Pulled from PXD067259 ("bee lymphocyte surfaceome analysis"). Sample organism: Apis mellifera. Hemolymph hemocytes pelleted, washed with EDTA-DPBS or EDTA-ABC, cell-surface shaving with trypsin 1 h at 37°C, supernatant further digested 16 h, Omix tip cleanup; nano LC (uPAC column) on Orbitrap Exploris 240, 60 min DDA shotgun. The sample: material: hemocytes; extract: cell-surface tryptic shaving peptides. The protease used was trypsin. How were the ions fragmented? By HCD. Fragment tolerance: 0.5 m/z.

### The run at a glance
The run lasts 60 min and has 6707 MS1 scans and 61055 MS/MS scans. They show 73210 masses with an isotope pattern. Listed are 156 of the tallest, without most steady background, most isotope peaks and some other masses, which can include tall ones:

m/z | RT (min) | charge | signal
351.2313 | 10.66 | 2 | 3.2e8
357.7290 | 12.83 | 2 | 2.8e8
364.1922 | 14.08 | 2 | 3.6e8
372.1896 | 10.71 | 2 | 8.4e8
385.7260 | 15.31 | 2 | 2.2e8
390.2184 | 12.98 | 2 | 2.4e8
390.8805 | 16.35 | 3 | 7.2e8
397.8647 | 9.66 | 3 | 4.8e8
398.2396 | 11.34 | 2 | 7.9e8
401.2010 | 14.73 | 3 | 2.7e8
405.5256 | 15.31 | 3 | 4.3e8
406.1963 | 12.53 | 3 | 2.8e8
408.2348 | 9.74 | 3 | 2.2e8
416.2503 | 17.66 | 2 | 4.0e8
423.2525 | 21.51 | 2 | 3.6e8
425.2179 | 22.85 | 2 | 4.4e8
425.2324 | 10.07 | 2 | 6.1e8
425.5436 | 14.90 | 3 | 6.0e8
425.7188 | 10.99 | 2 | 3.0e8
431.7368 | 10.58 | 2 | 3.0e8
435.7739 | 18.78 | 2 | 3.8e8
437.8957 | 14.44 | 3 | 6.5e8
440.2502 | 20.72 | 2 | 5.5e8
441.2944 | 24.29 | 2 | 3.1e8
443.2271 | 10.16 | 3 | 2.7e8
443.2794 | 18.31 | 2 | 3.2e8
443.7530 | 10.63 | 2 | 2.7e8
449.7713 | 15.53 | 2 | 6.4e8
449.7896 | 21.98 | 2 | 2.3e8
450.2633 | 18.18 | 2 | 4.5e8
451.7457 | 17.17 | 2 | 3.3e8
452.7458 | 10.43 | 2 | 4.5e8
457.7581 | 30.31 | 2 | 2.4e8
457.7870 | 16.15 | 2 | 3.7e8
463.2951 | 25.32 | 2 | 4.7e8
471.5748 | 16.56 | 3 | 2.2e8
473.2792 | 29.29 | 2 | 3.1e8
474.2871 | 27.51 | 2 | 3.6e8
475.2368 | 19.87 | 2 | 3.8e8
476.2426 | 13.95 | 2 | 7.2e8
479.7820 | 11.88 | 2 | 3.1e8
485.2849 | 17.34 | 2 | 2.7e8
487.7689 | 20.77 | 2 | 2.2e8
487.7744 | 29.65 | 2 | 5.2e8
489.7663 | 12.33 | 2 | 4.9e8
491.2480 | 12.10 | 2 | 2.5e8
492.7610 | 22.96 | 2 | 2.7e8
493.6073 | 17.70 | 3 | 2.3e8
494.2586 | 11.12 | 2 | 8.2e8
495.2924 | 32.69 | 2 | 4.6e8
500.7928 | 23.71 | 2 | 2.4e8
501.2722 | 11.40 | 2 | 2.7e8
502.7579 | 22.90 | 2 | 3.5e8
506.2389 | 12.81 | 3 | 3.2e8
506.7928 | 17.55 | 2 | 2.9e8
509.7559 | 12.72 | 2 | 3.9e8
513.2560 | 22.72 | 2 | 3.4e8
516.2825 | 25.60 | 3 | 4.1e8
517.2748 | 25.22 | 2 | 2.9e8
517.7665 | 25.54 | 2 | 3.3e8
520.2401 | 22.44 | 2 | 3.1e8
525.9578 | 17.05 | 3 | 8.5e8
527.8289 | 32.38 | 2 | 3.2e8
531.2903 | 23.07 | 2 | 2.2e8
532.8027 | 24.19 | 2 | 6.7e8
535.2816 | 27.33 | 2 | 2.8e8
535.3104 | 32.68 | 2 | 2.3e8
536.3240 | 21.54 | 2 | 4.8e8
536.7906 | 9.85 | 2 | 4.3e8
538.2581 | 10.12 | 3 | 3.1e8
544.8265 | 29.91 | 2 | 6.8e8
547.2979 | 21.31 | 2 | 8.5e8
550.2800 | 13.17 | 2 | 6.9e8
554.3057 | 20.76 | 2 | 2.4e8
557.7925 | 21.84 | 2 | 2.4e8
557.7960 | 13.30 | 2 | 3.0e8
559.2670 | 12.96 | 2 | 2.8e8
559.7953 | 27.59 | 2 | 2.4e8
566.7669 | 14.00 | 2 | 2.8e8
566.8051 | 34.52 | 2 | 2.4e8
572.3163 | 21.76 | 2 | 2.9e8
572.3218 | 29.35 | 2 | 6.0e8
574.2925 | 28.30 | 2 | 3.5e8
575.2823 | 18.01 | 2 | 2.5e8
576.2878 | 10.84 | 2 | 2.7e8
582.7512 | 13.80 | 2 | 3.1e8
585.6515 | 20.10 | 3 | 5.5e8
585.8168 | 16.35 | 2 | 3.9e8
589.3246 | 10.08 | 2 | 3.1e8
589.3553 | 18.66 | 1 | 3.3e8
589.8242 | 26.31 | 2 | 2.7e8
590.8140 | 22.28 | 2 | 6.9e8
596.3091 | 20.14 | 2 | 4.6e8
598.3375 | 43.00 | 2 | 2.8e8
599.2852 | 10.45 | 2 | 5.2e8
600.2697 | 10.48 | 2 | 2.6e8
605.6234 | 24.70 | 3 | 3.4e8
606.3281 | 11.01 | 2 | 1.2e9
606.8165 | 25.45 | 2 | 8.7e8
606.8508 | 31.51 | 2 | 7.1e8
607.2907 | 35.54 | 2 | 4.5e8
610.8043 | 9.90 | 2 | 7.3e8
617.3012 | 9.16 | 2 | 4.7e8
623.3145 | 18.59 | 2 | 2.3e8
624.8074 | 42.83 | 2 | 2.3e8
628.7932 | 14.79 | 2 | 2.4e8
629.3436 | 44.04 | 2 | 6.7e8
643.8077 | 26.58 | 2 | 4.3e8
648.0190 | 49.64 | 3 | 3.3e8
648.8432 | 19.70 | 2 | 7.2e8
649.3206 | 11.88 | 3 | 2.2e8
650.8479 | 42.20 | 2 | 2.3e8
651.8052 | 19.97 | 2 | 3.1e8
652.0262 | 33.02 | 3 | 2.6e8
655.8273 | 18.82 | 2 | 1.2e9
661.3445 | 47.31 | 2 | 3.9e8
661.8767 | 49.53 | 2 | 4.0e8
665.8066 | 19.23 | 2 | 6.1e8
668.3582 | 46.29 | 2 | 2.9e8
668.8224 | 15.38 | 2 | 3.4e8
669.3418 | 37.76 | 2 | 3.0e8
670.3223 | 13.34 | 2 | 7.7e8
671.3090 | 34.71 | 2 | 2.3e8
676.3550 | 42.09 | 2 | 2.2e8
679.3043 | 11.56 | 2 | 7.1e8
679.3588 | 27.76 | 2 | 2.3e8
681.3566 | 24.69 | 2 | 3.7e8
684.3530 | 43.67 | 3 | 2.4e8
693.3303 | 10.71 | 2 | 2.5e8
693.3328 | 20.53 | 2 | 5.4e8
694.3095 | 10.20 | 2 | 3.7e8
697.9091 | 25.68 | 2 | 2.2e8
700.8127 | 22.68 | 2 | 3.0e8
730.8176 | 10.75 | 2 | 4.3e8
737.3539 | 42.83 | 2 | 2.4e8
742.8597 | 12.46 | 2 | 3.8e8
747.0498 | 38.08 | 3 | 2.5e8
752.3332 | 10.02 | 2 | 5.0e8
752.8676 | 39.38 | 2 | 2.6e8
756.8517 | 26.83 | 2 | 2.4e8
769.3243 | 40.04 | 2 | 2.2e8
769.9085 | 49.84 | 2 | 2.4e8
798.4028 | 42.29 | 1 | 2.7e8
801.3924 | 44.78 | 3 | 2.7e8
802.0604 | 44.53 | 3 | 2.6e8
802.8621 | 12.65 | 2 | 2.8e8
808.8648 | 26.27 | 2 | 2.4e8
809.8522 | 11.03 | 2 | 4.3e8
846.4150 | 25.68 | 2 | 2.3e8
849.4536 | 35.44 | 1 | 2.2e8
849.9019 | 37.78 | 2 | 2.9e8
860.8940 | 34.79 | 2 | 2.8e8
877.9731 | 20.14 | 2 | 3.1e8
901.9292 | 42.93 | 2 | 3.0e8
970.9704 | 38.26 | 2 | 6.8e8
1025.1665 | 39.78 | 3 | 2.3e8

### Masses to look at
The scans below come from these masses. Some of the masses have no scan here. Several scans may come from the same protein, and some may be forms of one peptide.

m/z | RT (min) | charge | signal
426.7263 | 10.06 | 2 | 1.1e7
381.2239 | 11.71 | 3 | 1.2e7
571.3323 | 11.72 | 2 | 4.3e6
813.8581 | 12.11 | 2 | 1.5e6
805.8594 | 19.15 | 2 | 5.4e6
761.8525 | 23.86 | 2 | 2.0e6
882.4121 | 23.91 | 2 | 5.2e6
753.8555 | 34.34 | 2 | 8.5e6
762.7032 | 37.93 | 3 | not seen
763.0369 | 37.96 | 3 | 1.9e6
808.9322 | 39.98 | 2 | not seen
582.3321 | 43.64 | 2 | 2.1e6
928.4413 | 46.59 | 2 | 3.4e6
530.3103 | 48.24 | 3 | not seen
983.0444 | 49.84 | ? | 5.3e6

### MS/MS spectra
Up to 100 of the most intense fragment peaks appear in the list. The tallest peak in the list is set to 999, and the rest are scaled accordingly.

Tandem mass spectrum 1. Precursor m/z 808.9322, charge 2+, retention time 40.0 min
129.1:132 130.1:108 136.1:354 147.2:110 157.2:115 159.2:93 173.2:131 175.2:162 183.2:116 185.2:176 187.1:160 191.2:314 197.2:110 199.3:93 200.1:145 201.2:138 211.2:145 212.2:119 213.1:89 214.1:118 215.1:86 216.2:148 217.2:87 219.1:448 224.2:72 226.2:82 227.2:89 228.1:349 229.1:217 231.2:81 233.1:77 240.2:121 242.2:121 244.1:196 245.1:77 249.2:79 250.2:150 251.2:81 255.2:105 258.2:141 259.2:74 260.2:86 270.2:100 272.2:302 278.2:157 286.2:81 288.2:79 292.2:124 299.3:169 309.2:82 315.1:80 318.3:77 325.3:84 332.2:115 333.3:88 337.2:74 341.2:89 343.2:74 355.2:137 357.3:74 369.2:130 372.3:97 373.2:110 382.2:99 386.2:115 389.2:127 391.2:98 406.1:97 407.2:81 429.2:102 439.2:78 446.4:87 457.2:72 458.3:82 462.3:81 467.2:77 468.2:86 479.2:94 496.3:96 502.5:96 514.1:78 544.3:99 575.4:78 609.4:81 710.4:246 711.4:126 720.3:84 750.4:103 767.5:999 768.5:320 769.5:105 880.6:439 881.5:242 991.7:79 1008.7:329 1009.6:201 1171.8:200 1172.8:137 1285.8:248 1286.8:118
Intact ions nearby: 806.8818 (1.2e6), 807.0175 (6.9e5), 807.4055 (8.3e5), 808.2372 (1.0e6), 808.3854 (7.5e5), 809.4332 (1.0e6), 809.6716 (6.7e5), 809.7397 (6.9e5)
Potential peptides:
1. FAINYQLGPNLNPR | near certain
Source protein: Galectin (408848, A0A7M7R6Q6)
Peak identities: 136.1 Imm-Y, 157.2 y1-H2O, 175.2 y1, 191.2 a2, 219.1 b2, 255.2 y2-NH3, 272.2 y2, 332.2 b3, 386.2 y3, 429.2 b4-NH3, 446.4 b4, 609.4 b5, 710.4 y6, 711.4 y6+i, 720.3 b6-NH3, 750.4 y7-NH3, 767.5 y7, 768.5 y7+i, 880.6 y8, 881.5 y8+i, 991.7 y9-NH3, 1008.7 y9, 1009.6 y9+i, 1171.8 y10, 1172.8 y10+i, 1285.8 y11, 1286.8 y11+i

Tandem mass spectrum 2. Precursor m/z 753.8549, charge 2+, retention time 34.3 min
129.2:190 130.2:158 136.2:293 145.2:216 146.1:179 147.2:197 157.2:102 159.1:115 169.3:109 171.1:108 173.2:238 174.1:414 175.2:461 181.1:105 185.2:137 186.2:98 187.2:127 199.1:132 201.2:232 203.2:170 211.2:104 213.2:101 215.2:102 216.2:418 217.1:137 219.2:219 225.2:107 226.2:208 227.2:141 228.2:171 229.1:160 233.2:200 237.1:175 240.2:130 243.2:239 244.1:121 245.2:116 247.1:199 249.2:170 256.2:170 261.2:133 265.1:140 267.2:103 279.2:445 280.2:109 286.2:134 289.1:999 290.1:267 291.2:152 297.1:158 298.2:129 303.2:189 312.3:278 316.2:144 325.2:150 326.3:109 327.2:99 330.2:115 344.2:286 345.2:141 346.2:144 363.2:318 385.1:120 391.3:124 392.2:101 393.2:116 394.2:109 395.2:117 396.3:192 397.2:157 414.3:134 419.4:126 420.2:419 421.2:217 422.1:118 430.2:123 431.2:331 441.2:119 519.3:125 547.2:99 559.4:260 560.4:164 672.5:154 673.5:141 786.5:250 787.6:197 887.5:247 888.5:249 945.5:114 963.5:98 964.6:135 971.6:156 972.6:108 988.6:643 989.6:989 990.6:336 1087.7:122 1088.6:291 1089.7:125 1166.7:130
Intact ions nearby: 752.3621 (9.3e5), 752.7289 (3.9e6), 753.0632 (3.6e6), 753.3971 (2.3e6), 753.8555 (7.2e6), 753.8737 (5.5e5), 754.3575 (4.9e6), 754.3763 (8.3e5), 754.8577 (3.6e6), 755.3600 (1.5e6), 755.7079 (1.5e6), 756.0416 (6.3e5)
Potential peptides:
1. (+42.01)-MDMVTTNLQQQR | near certain
Source protein: Guanine nucleotide-binding protein subunit gamma-1 (LOC725883, A0A7M7GNU1)
Peak identities: 157.2 y1-H2O, 174.1 b1, 175.2 y1, 261.2 a2, 289.1 b2, 303.2 y2, 414.3 y3-NH3, 420.2 b3, 431.2 y3, 519.3 b4, 559.4 y4, 672.5 y5, 786.5 y6, 887.5 y7, 988.6 y8, 1087.7 y9

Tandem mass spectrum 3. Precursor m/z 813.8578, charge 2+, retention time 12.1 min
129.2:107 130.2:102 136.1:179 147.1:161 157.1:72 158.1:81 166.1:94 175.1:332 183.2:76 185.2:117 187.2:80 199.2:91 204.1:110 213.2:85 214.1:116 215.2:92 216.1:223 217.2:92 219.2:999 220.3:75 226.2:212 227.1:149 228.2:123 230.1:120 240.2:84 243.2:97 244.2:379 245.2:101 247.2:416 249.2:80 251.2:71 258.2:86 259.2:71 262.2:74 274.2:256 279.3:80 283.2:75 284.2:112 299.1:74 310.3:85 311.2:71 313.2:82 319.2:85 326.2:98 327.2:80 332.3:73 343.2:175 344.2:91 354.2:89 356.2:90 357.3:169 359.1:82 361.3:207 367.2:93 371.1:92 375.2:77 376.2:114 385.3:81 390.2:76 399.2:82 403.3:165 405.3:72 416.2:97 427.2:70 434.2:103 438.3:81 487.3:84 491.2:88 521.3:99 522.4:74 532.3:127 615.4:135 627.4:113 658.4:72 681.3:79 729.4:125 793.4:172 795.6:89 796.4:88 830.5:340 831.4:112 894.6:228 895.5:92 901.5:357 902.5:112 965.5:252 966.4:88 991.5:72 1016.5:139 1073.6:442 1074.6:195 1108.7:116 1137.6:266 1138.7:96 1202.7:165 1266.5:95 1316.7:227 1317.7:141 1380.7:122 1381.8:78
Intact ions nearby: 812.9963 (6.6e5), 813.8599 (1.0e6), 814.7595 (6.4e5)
Potential peptides:
1. FVNEGDATNM(+15.99)EEVR | near certain
Source protein: Pescadillo homolog (724129, A0A7M7M406)
Peak identities: 157.1 y1-H2O, 175.1 y1, 219.2 a2, 247.2 b2, 274.2 y2, 343.2 b3-H2O, 361.3 b3, 385.3 y3-H2O, 403.3 y3, 532.3 y4, 793.4 y6, 894.6 y7, 895.5 y7+i, 965.5 y8, 966.4 y8+i, 1137.6 y10, 1138.7 y10+i, 1266.5 y11, 1380.7 y12, 1381.8 y12+i

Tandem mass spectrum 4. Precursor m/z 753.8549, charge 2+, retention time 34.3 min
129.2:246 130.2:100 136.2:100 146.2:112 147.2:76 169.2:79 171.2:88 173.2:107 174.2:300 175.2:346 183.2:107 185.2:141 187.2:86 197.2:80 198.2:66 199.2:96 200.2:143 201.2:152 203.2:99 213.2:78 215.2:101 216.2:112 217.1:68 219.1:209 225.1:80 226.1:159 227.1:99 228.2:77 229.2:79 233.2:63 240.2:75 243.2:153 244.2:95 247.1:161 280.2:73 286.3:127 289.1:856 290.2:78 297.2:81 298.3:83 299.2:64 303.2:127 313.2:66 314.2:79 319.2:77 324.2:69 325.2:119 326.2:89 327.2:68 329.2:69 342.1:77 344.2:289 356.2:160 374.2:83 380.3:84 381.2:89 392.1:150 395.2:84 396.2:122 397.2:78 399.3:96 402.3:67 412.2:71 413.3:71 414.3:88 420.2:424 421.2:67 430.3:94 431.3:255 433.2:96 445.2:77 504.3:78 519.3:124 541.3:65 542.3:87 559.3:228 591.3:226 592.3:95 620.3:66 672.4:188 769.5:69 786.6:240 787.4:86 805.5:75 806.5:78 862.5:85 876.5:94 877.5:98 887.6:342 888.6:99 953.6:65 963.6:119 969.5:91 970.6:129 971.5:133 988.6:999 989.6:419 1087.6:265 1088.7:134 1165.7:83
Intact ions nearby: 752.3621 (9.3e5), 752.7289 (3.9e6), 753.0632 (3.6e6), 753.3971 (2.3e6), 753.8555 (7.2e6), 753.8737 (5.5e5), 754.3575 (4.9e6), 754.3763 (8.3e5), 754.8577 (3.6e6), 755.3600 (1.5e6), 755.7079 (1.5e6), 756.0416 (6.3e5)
The same precursor as scan 2 and at about the same time. The peaks in common include scan 2's y2, y3, y4, y5, y6, y7, y8 and y9.
Potential peptides:
1. (+42.01)-MDMVTTNLQQQR | near certain
Source protein: Guanine nucleotide-binding protein subunit gamma-1 (LOC725883, A0A7M7GNU1)
Peak identities: 146.2 a1, 174.2 b1, 175.2 y1, 289.1 b2, 303.2 y2, 392.1 a3, 402.3 b3-H2O, 414.3 y3-NH3, 420.2 b3, 421.2 b3+i, 431.3 y3, 519.3 b4, 541.3 y4-H2O, 542.3 y4-NH3, 559.3 y4, 620.3 b5, 672.4 y5, 769.5 y6-NH3, 786.6 y6, 787.4 y6+i, 887.6 y7, 888.6 y7+i, 971.5 y8-NH3, 988.6 y8, 989.6 y8+i, 1087.6 y9, 1088.7 y9+i

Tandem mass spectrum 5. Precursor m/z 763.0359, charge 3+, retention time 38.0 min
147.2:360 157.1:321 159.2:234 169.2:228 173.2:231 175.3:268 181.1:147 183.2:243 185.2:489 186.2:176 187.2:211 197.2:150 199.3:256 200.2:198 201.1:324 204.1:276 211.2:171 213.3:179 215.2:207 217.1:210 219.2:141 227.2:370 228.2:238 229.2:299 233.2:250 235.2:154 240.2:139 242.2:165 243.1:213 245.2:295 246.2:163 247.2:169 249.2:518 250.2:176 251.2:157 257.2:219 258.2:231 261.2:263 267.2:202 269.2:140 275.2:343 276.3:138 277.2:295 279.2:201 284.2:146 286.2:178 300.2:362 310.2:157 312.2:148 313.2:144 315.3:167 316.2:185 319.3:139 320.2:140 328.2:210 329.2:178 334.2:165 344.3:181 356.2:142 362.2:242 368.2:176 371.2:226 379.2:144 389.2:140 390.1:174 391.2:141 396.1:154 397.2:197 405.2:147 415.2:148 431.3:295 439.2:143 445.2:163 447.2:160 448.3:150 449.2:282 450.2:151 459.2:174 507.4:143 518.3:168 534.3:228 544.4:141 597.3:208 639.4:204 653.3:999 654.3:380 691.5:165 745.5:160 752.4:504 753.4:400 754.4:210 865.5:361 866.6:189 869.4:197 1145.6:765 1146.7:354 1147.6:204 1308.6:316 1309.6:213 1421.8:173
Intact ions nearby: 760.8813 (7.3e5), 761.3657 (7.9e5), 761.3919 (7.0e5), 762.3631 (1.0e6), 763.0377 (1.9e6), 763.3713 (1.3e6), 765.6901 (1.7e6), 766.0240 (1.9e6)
Potential peptides:
1. YITEHEQEDYLLVGFSSQK selected as M+1 | near certain
Source protein: Guanine nucleotide-binding protein subunit gamma-1 (LOC725883, A0A7M7GNU1)
Peak identities: 147.2 y1, 249.2 a2, 257.2 y2-H2O, 258.2 y2-NH3, 275.2 y2, 277.2 b2, 344.3 y3-H2O, 362.2 y3, 449.2 y4, 507.4 b4, 653.3 y6, 654.3 y6+i, 752.4 y7, 865.5 y8, 866.6 y8+i, 1145.6 b9, 1146.7 b9+i, 1308.6 b10, 1309.6 b10+i

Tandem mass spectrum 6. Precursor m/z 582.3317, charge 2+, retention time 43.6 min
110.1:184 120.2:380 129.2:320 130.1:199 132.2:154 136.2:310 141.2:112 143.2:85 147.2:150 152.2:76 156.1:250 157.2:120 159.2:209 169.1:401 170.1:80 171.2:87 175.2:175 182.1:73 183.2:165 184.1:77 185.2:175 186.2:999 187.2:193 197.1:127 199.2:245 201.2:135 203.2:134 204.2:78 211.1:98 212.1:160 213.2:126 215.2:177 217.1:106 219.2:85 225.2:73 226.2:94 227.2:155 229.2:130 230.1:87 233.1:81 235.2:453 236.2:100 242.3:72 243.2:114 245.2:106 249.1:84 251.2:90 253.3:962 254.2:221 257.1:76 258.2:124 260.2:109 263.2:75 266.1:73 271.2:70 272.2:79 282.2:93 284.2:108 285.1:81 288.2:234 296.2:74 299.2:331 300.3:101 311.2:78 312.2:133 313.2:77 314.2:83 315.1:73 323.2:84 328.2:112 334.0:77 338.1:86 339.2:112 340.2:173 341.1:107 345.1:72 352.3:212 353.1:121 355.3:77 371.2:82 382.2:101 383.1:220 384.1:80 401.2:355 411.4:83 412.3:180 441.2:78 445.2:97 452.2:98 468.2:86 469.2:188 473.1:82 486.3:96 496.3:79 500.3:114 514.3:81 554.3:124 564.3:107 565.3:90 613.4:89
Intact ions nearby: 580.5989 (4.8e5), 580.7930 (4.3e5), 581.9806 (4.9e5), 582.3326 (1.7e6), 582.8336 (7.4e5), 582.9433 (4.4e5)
Potential peptides:
1. GQIITWIVPH | near certain
Source protein: Pescadillo homolog (724129, A0A7M7M406)
Peak identities: 110.1 Imm-H, 156.1 y1, 159.2 Imm-W, 169.1 b2-NH3, 186.2 b2, 235.2 y2-H2O, 253.3 y2, 271.2 a3, 282.2 b3-NH3, 299.2 b3, 352.3 y3, 412.3 b4, 496.3 b5-NH3

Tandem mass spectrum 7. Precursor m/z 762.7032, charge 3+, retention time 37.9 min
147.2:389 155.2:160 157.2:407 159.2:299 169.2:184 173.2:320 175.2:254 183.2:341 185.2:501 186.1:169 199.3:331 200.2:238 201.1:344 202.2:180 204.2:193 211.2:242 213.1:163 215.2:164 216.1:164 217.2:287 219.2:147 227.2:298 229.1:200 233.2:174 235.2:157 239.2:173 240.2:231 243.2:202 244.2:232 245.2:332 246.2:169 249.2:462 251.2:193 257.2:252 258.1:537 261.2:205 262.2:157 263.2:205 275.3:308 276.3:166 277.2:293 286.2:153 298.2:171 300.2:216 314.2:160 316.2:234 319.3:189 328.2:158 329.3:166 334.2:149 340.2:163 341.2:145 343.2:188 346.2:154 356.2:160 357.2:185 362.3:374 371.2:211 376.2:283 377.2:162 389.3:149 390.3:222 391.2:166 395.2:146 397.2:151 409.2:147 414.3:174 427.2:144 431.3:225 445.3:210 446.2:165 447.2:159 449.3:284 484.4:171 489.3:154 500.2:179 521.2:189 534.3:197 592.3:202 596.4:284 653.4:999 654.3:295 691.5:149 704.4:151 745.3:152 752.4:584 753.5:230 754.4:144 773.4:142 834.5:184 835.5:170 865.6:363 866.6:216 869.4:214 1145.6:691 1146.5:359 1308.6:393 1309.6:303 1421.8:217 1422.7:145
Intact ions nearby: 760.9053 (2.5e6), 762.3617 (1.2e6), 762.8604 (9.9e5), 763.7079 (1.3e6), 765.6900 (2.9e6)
Potential peptides:
1. YITEHEQEDYLLVGFSSQK | near certain
Source protein: Guanine nucleotide-binding protein subunit gamma-1 (LOC725883, A0A7M7GNU1)
Peak identities: 147.2 y1, 249.2 a2, 257.2 y2-H2O, 275.3 y2, 277.2 b2, 362.3 y3, 431.3 y4-H2O, 449.3 y4, 489.3 b4-H2O, 596.4 y5, 653.4 y6, 654.3 y6+i, 752.4 y7, 753.5 y7+i, 773.4 b6, 865.6 y8, 866.6 y8+i, 1145.6 b9, 1146.5 b9+i, 1308.6 b10, 1309.6 b10+i, 1421.8 b11, 1422.7 b11+i

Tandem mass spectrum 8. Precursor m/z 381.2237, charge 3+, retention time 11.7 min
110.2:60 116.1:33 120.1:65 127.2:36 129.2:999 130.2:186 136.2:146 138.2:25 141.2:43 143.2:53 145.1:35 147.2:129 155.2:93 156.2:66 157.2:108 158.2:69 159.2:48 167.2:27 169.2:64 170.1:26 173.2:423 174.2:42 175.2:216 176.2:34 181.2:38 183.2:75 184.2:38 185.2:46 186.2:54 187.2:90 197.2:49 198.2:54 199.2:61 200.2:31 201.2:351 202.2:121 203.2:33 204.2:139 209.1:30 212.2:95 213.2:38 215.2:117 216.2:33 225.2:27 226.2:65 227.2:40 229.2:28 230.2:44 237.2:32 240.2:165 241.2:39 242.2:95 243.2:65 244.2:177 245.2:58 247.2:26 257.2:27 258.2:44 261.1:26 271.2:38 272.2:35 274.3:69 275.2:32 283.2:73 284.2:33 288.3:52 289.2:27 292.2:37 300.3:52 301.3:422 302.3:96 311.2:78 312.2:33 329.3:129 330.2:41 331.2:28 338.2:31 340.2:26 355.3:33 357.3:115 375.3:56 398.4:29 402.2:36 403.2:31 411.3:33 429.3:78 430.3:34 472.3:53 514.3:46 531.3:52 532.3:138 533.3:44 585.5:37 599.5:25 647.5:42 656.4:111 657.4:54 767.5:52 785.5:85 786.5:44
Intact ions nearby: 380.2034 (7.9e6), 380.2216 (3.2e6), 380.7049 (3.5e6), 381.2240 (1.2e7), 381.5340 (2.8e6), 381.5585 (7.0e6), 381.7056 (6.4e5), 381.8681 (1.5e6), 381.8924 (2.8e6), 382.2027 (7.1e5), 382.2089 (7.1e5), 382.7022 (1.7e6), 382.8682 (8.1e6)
Potential peptides:
1. VGSIEGGLKPGK | near certain
Source protein: Galectin (408848, A0A7M7R6Q6)
Peak identities: 129.2 a2 or y1-H2O, 147.2 y1, 157.2 b2, 187.2 y2-NH3, 204.2 y2, 215.2 y4(2+), 244.2 b3, 301.3 y3, 357.3 b4, 429.3 y4, 599.5 y6, 656.4 y7, 657.4 y7+i, 785.5 y8, 786.5 y8+i

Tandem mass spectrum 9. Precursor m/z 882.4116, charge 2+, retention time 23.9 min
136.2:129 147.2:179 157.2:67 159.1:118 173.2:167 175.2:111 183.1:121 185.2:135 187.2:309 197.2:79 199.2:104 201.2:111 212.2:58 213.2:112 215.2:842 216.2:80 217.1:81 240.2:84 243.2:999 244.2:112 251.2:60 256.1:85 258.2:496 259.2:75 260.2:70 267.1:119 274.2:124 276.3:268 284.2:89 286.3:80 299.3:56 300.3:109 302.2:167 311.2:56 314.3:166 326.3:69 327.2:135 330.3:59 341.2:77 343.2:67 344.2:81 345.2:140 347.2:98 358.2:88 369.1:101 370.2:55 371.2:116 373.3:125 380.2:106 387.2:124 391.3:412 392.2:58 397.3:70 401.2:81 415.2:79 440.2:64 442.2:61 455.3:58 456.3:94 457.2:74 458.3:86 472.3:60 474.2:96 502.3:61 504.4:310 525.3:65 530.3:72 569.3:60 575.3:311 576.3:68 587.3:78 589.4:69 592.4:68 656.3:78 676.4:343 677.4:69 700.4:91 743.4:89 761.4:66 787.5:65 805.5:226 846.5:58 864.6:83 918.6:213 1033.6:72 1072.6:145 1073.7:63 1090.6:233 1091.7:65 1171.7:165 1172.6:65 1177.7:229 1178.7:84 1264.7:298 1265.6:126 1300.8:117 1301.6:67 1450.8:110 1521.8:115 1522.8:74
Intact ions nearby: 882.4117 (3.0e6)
Potential peptides:
1. IEAGESSGDLETAIDEK | near certain
Source protein: Pescadillo homolog (724129, A0A7M7M406)
Peak identities: 147.2 y1, 215.2 a2, 243.2 b2, 258.2 y2-H2O, 276.3 y2, 286.3 a3, 314.3 b3, 343.2 a4, 371.2 b4, 373.3 y3-H2O, 391.3 y3, 392.2 y3+i, 472.3 a5, 504.4 y4, 569.3 b6-H2O, 575.3 y5, 576.3 y5+i, 587.3 b6, 589.4 y11(2+), 656.3 b7-H2O, 676.4 y6, 677.4 y6+i, 761.4 y15(2+), 787.5 y7-H2O, 805.5 y7, 846.5 b9, 918.6 y8, 1033.6 y9, 1072.6 y10-H2O, 1090.6 y10, 1091.7 y10+i, 1177.7 y11, 1178.7 y11+i, 1264.7 y12, 1265.6 y12+i, 1450.8 y14, 1521.8 y15, 1522.8 y15+i

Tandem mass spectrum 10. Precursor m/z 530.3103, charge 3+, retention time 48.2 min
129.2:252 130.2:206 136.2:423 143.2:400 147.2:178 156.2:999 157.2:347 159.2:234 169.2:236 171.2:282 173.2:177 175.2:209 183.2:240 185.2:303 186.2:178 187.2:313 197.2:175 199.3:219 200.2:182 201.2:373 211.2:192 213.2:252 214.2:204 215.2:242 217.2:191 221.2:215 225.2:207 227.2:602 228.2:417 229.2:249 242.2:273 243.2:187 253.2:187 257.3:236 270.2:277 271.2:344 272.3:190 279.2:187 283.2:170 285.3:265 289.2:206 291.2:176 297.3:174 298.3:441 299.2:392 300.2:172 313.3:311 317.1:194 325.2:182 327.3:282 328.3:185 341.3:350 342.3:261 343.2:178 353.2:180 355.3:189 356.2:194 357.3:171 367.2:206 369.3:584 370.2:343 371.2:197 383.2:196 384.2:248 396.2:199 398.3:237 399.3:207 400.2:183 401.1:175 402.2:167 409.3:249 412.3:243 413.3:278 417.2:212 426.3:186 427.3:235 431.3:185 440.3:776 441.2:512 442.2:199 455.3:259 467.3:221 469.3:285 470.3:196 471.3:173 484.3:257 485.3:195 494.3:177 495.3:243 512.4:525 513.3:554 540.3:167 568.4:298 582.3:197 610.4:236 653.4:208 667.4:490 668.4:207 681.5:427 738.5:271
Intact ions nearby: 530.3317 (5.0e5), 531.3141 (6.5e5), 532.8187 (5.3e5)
Potential peptides:
1. VGLALGGLVAAGGIAAAAH | near certain
Source protein: Galectin (408848, A0A7M7R6Q6)
Peak identities: 129.2 a2, 156.2 y1, 227.2 y2, 242.2 a3, 270.2 b3, 298.3 y3, 341.3 b4, 369.3 y4, 426.3 b10(2+) or a5, 440.3 y5, 568.4 b7 or y14(2+), 610.4 y7, 667.4 y8, 668.4 y8+i, 681.5 b8, 738.5 y9

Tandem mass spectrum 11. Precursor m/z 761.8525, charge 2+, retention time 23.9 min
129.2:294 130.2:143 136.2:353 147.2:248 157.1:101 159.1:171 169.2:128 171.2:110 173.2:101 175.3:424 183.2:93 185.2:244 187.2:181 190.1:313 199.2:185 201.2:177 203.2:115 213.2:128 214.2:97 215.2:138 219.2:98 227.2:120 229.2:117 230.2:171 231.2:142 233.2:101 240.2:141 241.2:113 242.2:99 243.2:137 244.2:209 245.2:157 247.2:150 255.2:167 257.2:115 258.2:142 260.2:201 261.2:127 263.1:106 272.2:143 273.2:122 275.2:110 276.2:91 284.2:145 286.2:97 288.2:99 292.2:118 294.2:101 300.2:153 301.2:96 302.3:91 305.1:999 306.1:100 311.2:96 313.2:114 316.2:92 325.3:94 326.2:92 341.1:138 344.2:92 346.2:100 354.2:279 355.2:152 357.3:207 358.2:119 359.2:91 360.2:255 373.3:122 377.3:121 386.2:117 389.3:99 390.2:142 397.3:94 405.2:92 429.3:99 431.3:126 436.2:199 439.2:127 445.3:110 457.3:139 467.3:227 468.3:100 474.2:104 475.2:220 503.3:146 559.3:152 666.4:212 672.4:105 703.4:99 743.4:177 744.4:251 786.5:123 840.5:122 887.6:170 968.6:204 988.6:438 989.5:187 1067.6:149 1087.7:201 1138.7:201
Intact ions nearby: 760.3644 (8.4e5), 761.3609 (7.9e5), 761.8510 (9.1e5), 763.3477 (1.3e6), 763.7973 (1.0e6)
Relative to scan 2, this peptide measures about 16.00 Da heavier. The peaks in common include that scan's y1, y3, y4, y5, y6, y7, y8 and y9. Shifted by that mass: that scan's b1 to 190.1, b2 to 305.1, b3 to 436.2.
Potential peptides:
1. (+42.01)-M(+15.99)DMVTTNLQQQR | near certain
Source protein: Guanine nucleotide-binding protein subunit gamma-1 (LOC725883, A0A7M7GNU1)
Peak identities: 157.1 y1-H2O, 175.3 y1, 190.1 b1, 305.1 b2, 431.3 y3, 436.2 b3, 559.3 y4, 672.4 y5, 786.5 y6, 887.6 y7, 988.6 y8, 989.5 y8+i, 1087.7 y9

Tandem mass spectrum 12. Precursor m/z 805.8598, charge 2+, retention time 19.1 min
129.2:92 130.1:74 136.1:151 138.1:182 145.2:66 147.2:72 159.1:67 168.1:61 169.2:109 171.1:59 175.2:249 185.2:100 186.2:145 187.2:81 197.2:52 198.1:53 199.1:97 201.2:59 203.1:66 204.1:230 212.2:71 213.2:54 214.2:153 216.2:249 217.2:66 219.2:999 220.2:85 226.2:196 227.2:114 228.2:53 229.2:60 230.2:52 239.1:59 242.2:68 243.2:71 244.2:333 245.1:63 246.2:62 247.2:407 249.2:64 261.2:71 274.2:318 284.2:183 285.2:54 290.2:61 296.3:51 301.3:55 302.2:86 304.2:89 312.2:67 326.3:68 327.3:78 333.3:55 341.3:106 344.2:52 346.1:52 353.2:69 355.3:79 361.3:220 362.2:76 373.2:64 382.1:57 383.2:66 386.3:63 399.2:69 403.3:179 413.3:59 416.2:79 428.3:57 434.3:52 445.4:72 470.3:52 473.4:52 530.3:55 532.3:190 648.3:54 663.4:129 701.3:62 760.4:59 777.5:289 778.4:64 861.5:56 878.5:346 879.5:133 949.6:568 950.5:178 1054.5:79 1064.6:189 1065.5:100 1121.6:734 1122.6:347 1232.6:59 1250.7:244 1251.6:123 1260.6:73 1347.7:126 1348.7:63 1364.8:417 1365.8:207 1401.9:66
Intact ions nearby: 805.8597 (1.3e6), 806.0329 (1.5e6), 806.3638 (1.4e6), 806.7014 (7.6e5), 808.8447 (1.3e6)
Against scan 3, the neutral mass is about 16.00 Da lighter. Shared peaks include that scan's b2, b3, y1, y2, y3 and y4. Shifted by that mass: that scan's y6 to 777.5, y7 to 878.5, y8 to 949.6, y10 to 1121.6, y11 to 1250.7.
Potential peptides:
1. FVNEGDATNMEEVR | near certain
Source protein: Pescadillo homolog (724129, A0A7M7M406)
Peak identities: 175.2 y1, 219.2 a2, 229.2 b2-H2O, 247.2 b2, 274.2 y2, 333.3 a3, 344.2 b3-NH3, 361.3 b3, 362.2 b3+i, 386.3 y3-NH3, 403.3 y3, 473.4 b4-NH3, 530.3 b5-NH3, 532.3 y4, 663.4 y5, 760.4 y6-NH3, 777.5 y6, 778.4 y6+i, 861.5 y7-NH3, 878.5 y7, 879.5 y7+i, 949.6 y8, 950.5 y8+i, 1064.6 y9, 1065.5 y9+i, 1121.6 y10, 1122.6 y10+i, 1232.6 y11-H2O, 1250.7 y11, 1251.6 y11+i, 1347.7 y12-NH3, 1348.7 y12-NH3+i, 1364.8 y12, 1365.8 y12+i

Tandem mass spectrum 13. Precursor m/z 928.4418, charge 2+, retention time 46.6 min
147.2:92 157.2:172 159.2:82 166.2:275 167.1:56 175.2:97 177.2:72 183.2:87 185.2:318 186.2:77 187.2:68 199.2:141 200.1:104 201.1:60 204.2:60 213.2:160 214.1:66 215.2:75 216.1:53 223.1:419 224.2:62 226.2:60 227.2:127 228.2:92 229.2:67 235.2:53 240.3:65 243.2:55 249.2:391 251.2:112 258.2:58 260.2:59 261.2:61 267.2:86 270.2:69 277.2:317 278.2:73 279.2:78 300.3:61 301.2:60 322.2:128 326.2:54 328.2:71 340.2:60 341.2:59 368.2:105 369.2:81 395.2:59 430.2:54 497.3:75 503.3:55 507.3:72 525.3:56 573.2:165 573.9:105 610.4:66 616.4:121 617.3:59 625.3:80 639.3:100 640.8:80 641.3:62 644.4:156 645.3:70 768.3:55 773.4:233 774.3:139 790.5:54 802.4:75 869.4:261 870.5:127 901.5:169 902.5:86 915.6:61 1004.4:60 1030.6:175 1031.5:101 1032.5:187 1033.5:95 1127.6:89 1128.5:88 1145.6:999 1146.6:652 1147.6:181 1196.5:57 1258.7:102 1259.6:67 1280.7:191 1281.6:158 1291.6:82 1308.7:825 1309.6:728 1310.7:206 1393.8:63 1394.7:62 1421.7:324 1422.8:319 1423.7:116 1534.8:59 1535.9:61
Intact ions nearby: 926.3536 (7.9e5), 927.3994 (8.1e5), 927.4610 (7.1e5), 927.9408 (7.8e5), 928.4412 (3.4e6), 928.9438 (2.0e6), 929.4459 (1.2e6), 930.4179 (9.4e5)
Against scan 7, this peptide measures about 430.22 Da lighter. Recurring here: that scan's b2, b6, b9, b10 and b11. Moved by the same mass: that scan's y5 to 166.2 (y1 here), y6 to 223.1 (y2 here), y7 to 322.2 (y3 here).
Potential peptides:
1. YITEHEQEDYLLVGF | near certain
Source protein: Guanine nucleotide-binding protein subunit gamma-1 (LOC725883, A0A7M7GNU1)
Peak identities: 166.2 y1, 223.1 y2, 249.2 a2, 260.2 b2-NH3, 277.2 b2, 322.2 y3, 507.3 b4, 616.4 a5, 644.4 b5, 645.3 b5+i, 773.4 b6, 774.3 b6+i, 790.5 y13(2+), 901.5 b7, 902.5 b7+i, 1030.6 b8, 1031.5 b8+i, 1127.6 b9-H2O, 1145.6 b9, 1146.6 b9+i, 1291.6 b10-NH3, 1308.7 b10, 1309.6 b10+i, 1393.8 a11, 1421.7 b11, 1422.8 b11+i, 1534.8 b12, 1535.9 b12+i

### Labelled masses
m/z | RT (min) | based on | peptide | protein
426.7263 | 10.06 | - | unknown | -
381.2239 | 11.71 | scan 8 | VGSIEGGLKPGK | Galectin (A0A7M7R6Q6)
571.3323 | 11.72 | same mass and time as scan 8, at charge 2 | VGSIEGGLKPGK | Galectin (A0A7M7R6Q6)
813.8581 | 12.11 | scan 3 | FVNEGDATNM(+15.99)EEVR | Pescadillo homolog (A0A7M7M406)
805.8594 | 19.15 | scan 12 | FVNEGDATNMEEVR | Pescadillo homolog (A0A7M7M406)
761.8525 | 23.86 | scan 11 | (+42.01)-M(+15.99)DMVTTNLQQQR | Guanine nucleotide-binding protein subunit gamma-1 (A0A7M7GNU1)
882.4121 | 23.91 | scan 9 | IEAGESSGDLETAIDEK | Pescadillo homolog (A0A7M7M406)
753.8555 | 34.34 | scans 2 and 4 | (+42.01)-MDMVTTNLQQQR | Guanine nucleotide-binding protein subunit gamma-1 (A0A7M7GNU1)
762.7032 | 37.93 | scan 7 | YITEHEQEDYLLVGFSSQK | Guanine nucleotide-binding protein subunit gamma-1 (A0A7M7GNU1)
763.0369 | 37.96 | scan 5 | YITEHEQEDYLLVGFSSQK selected as M+1 | Guanine nucleotide-binding protein subunit gamma-1 (A0A7M7GNU1)
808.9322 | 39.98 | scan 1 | FAINYQLGPNLNPR | Galectin (A0A7M7R6Q6)
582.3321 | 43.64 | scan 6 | GQIITWIVPH | Pescadillo homolog (A0A7M7M406)
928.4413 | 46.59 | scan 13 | YITEHEQEDYLLVGF | Guanine nucleotide-binding protein subunit gamma-1 (A0A7M7GNU1)
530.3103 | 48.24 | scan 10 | VGLALGGLVAAGGIAAAAH | Galectin (A0A7M7R6Q6)
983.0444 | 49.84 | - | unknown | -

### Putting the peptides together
- Scans 1, 8 and 10: 3 peptides of Galectin (408848, A0A7M7R6Q6). These scans cover residues 14-25, 40-53 and 247-265 of its 482 residues.
- Scans 2, 4, 5, 7, 11 and 13: 3 peptides of Guanine nucleotide-binding protein subunit gamma-1 (LOC725883, A0A7M7GNU1). These scans cover residues 1-12 and 39-57 of its 70 residues.
- Scans 3, 6, 9 and 12: 3 peptides of Pescadillo homolog (724129, A0A7M7M406). These scans cover residues 196-205, 300-313 and 485-501 of its 595 residues.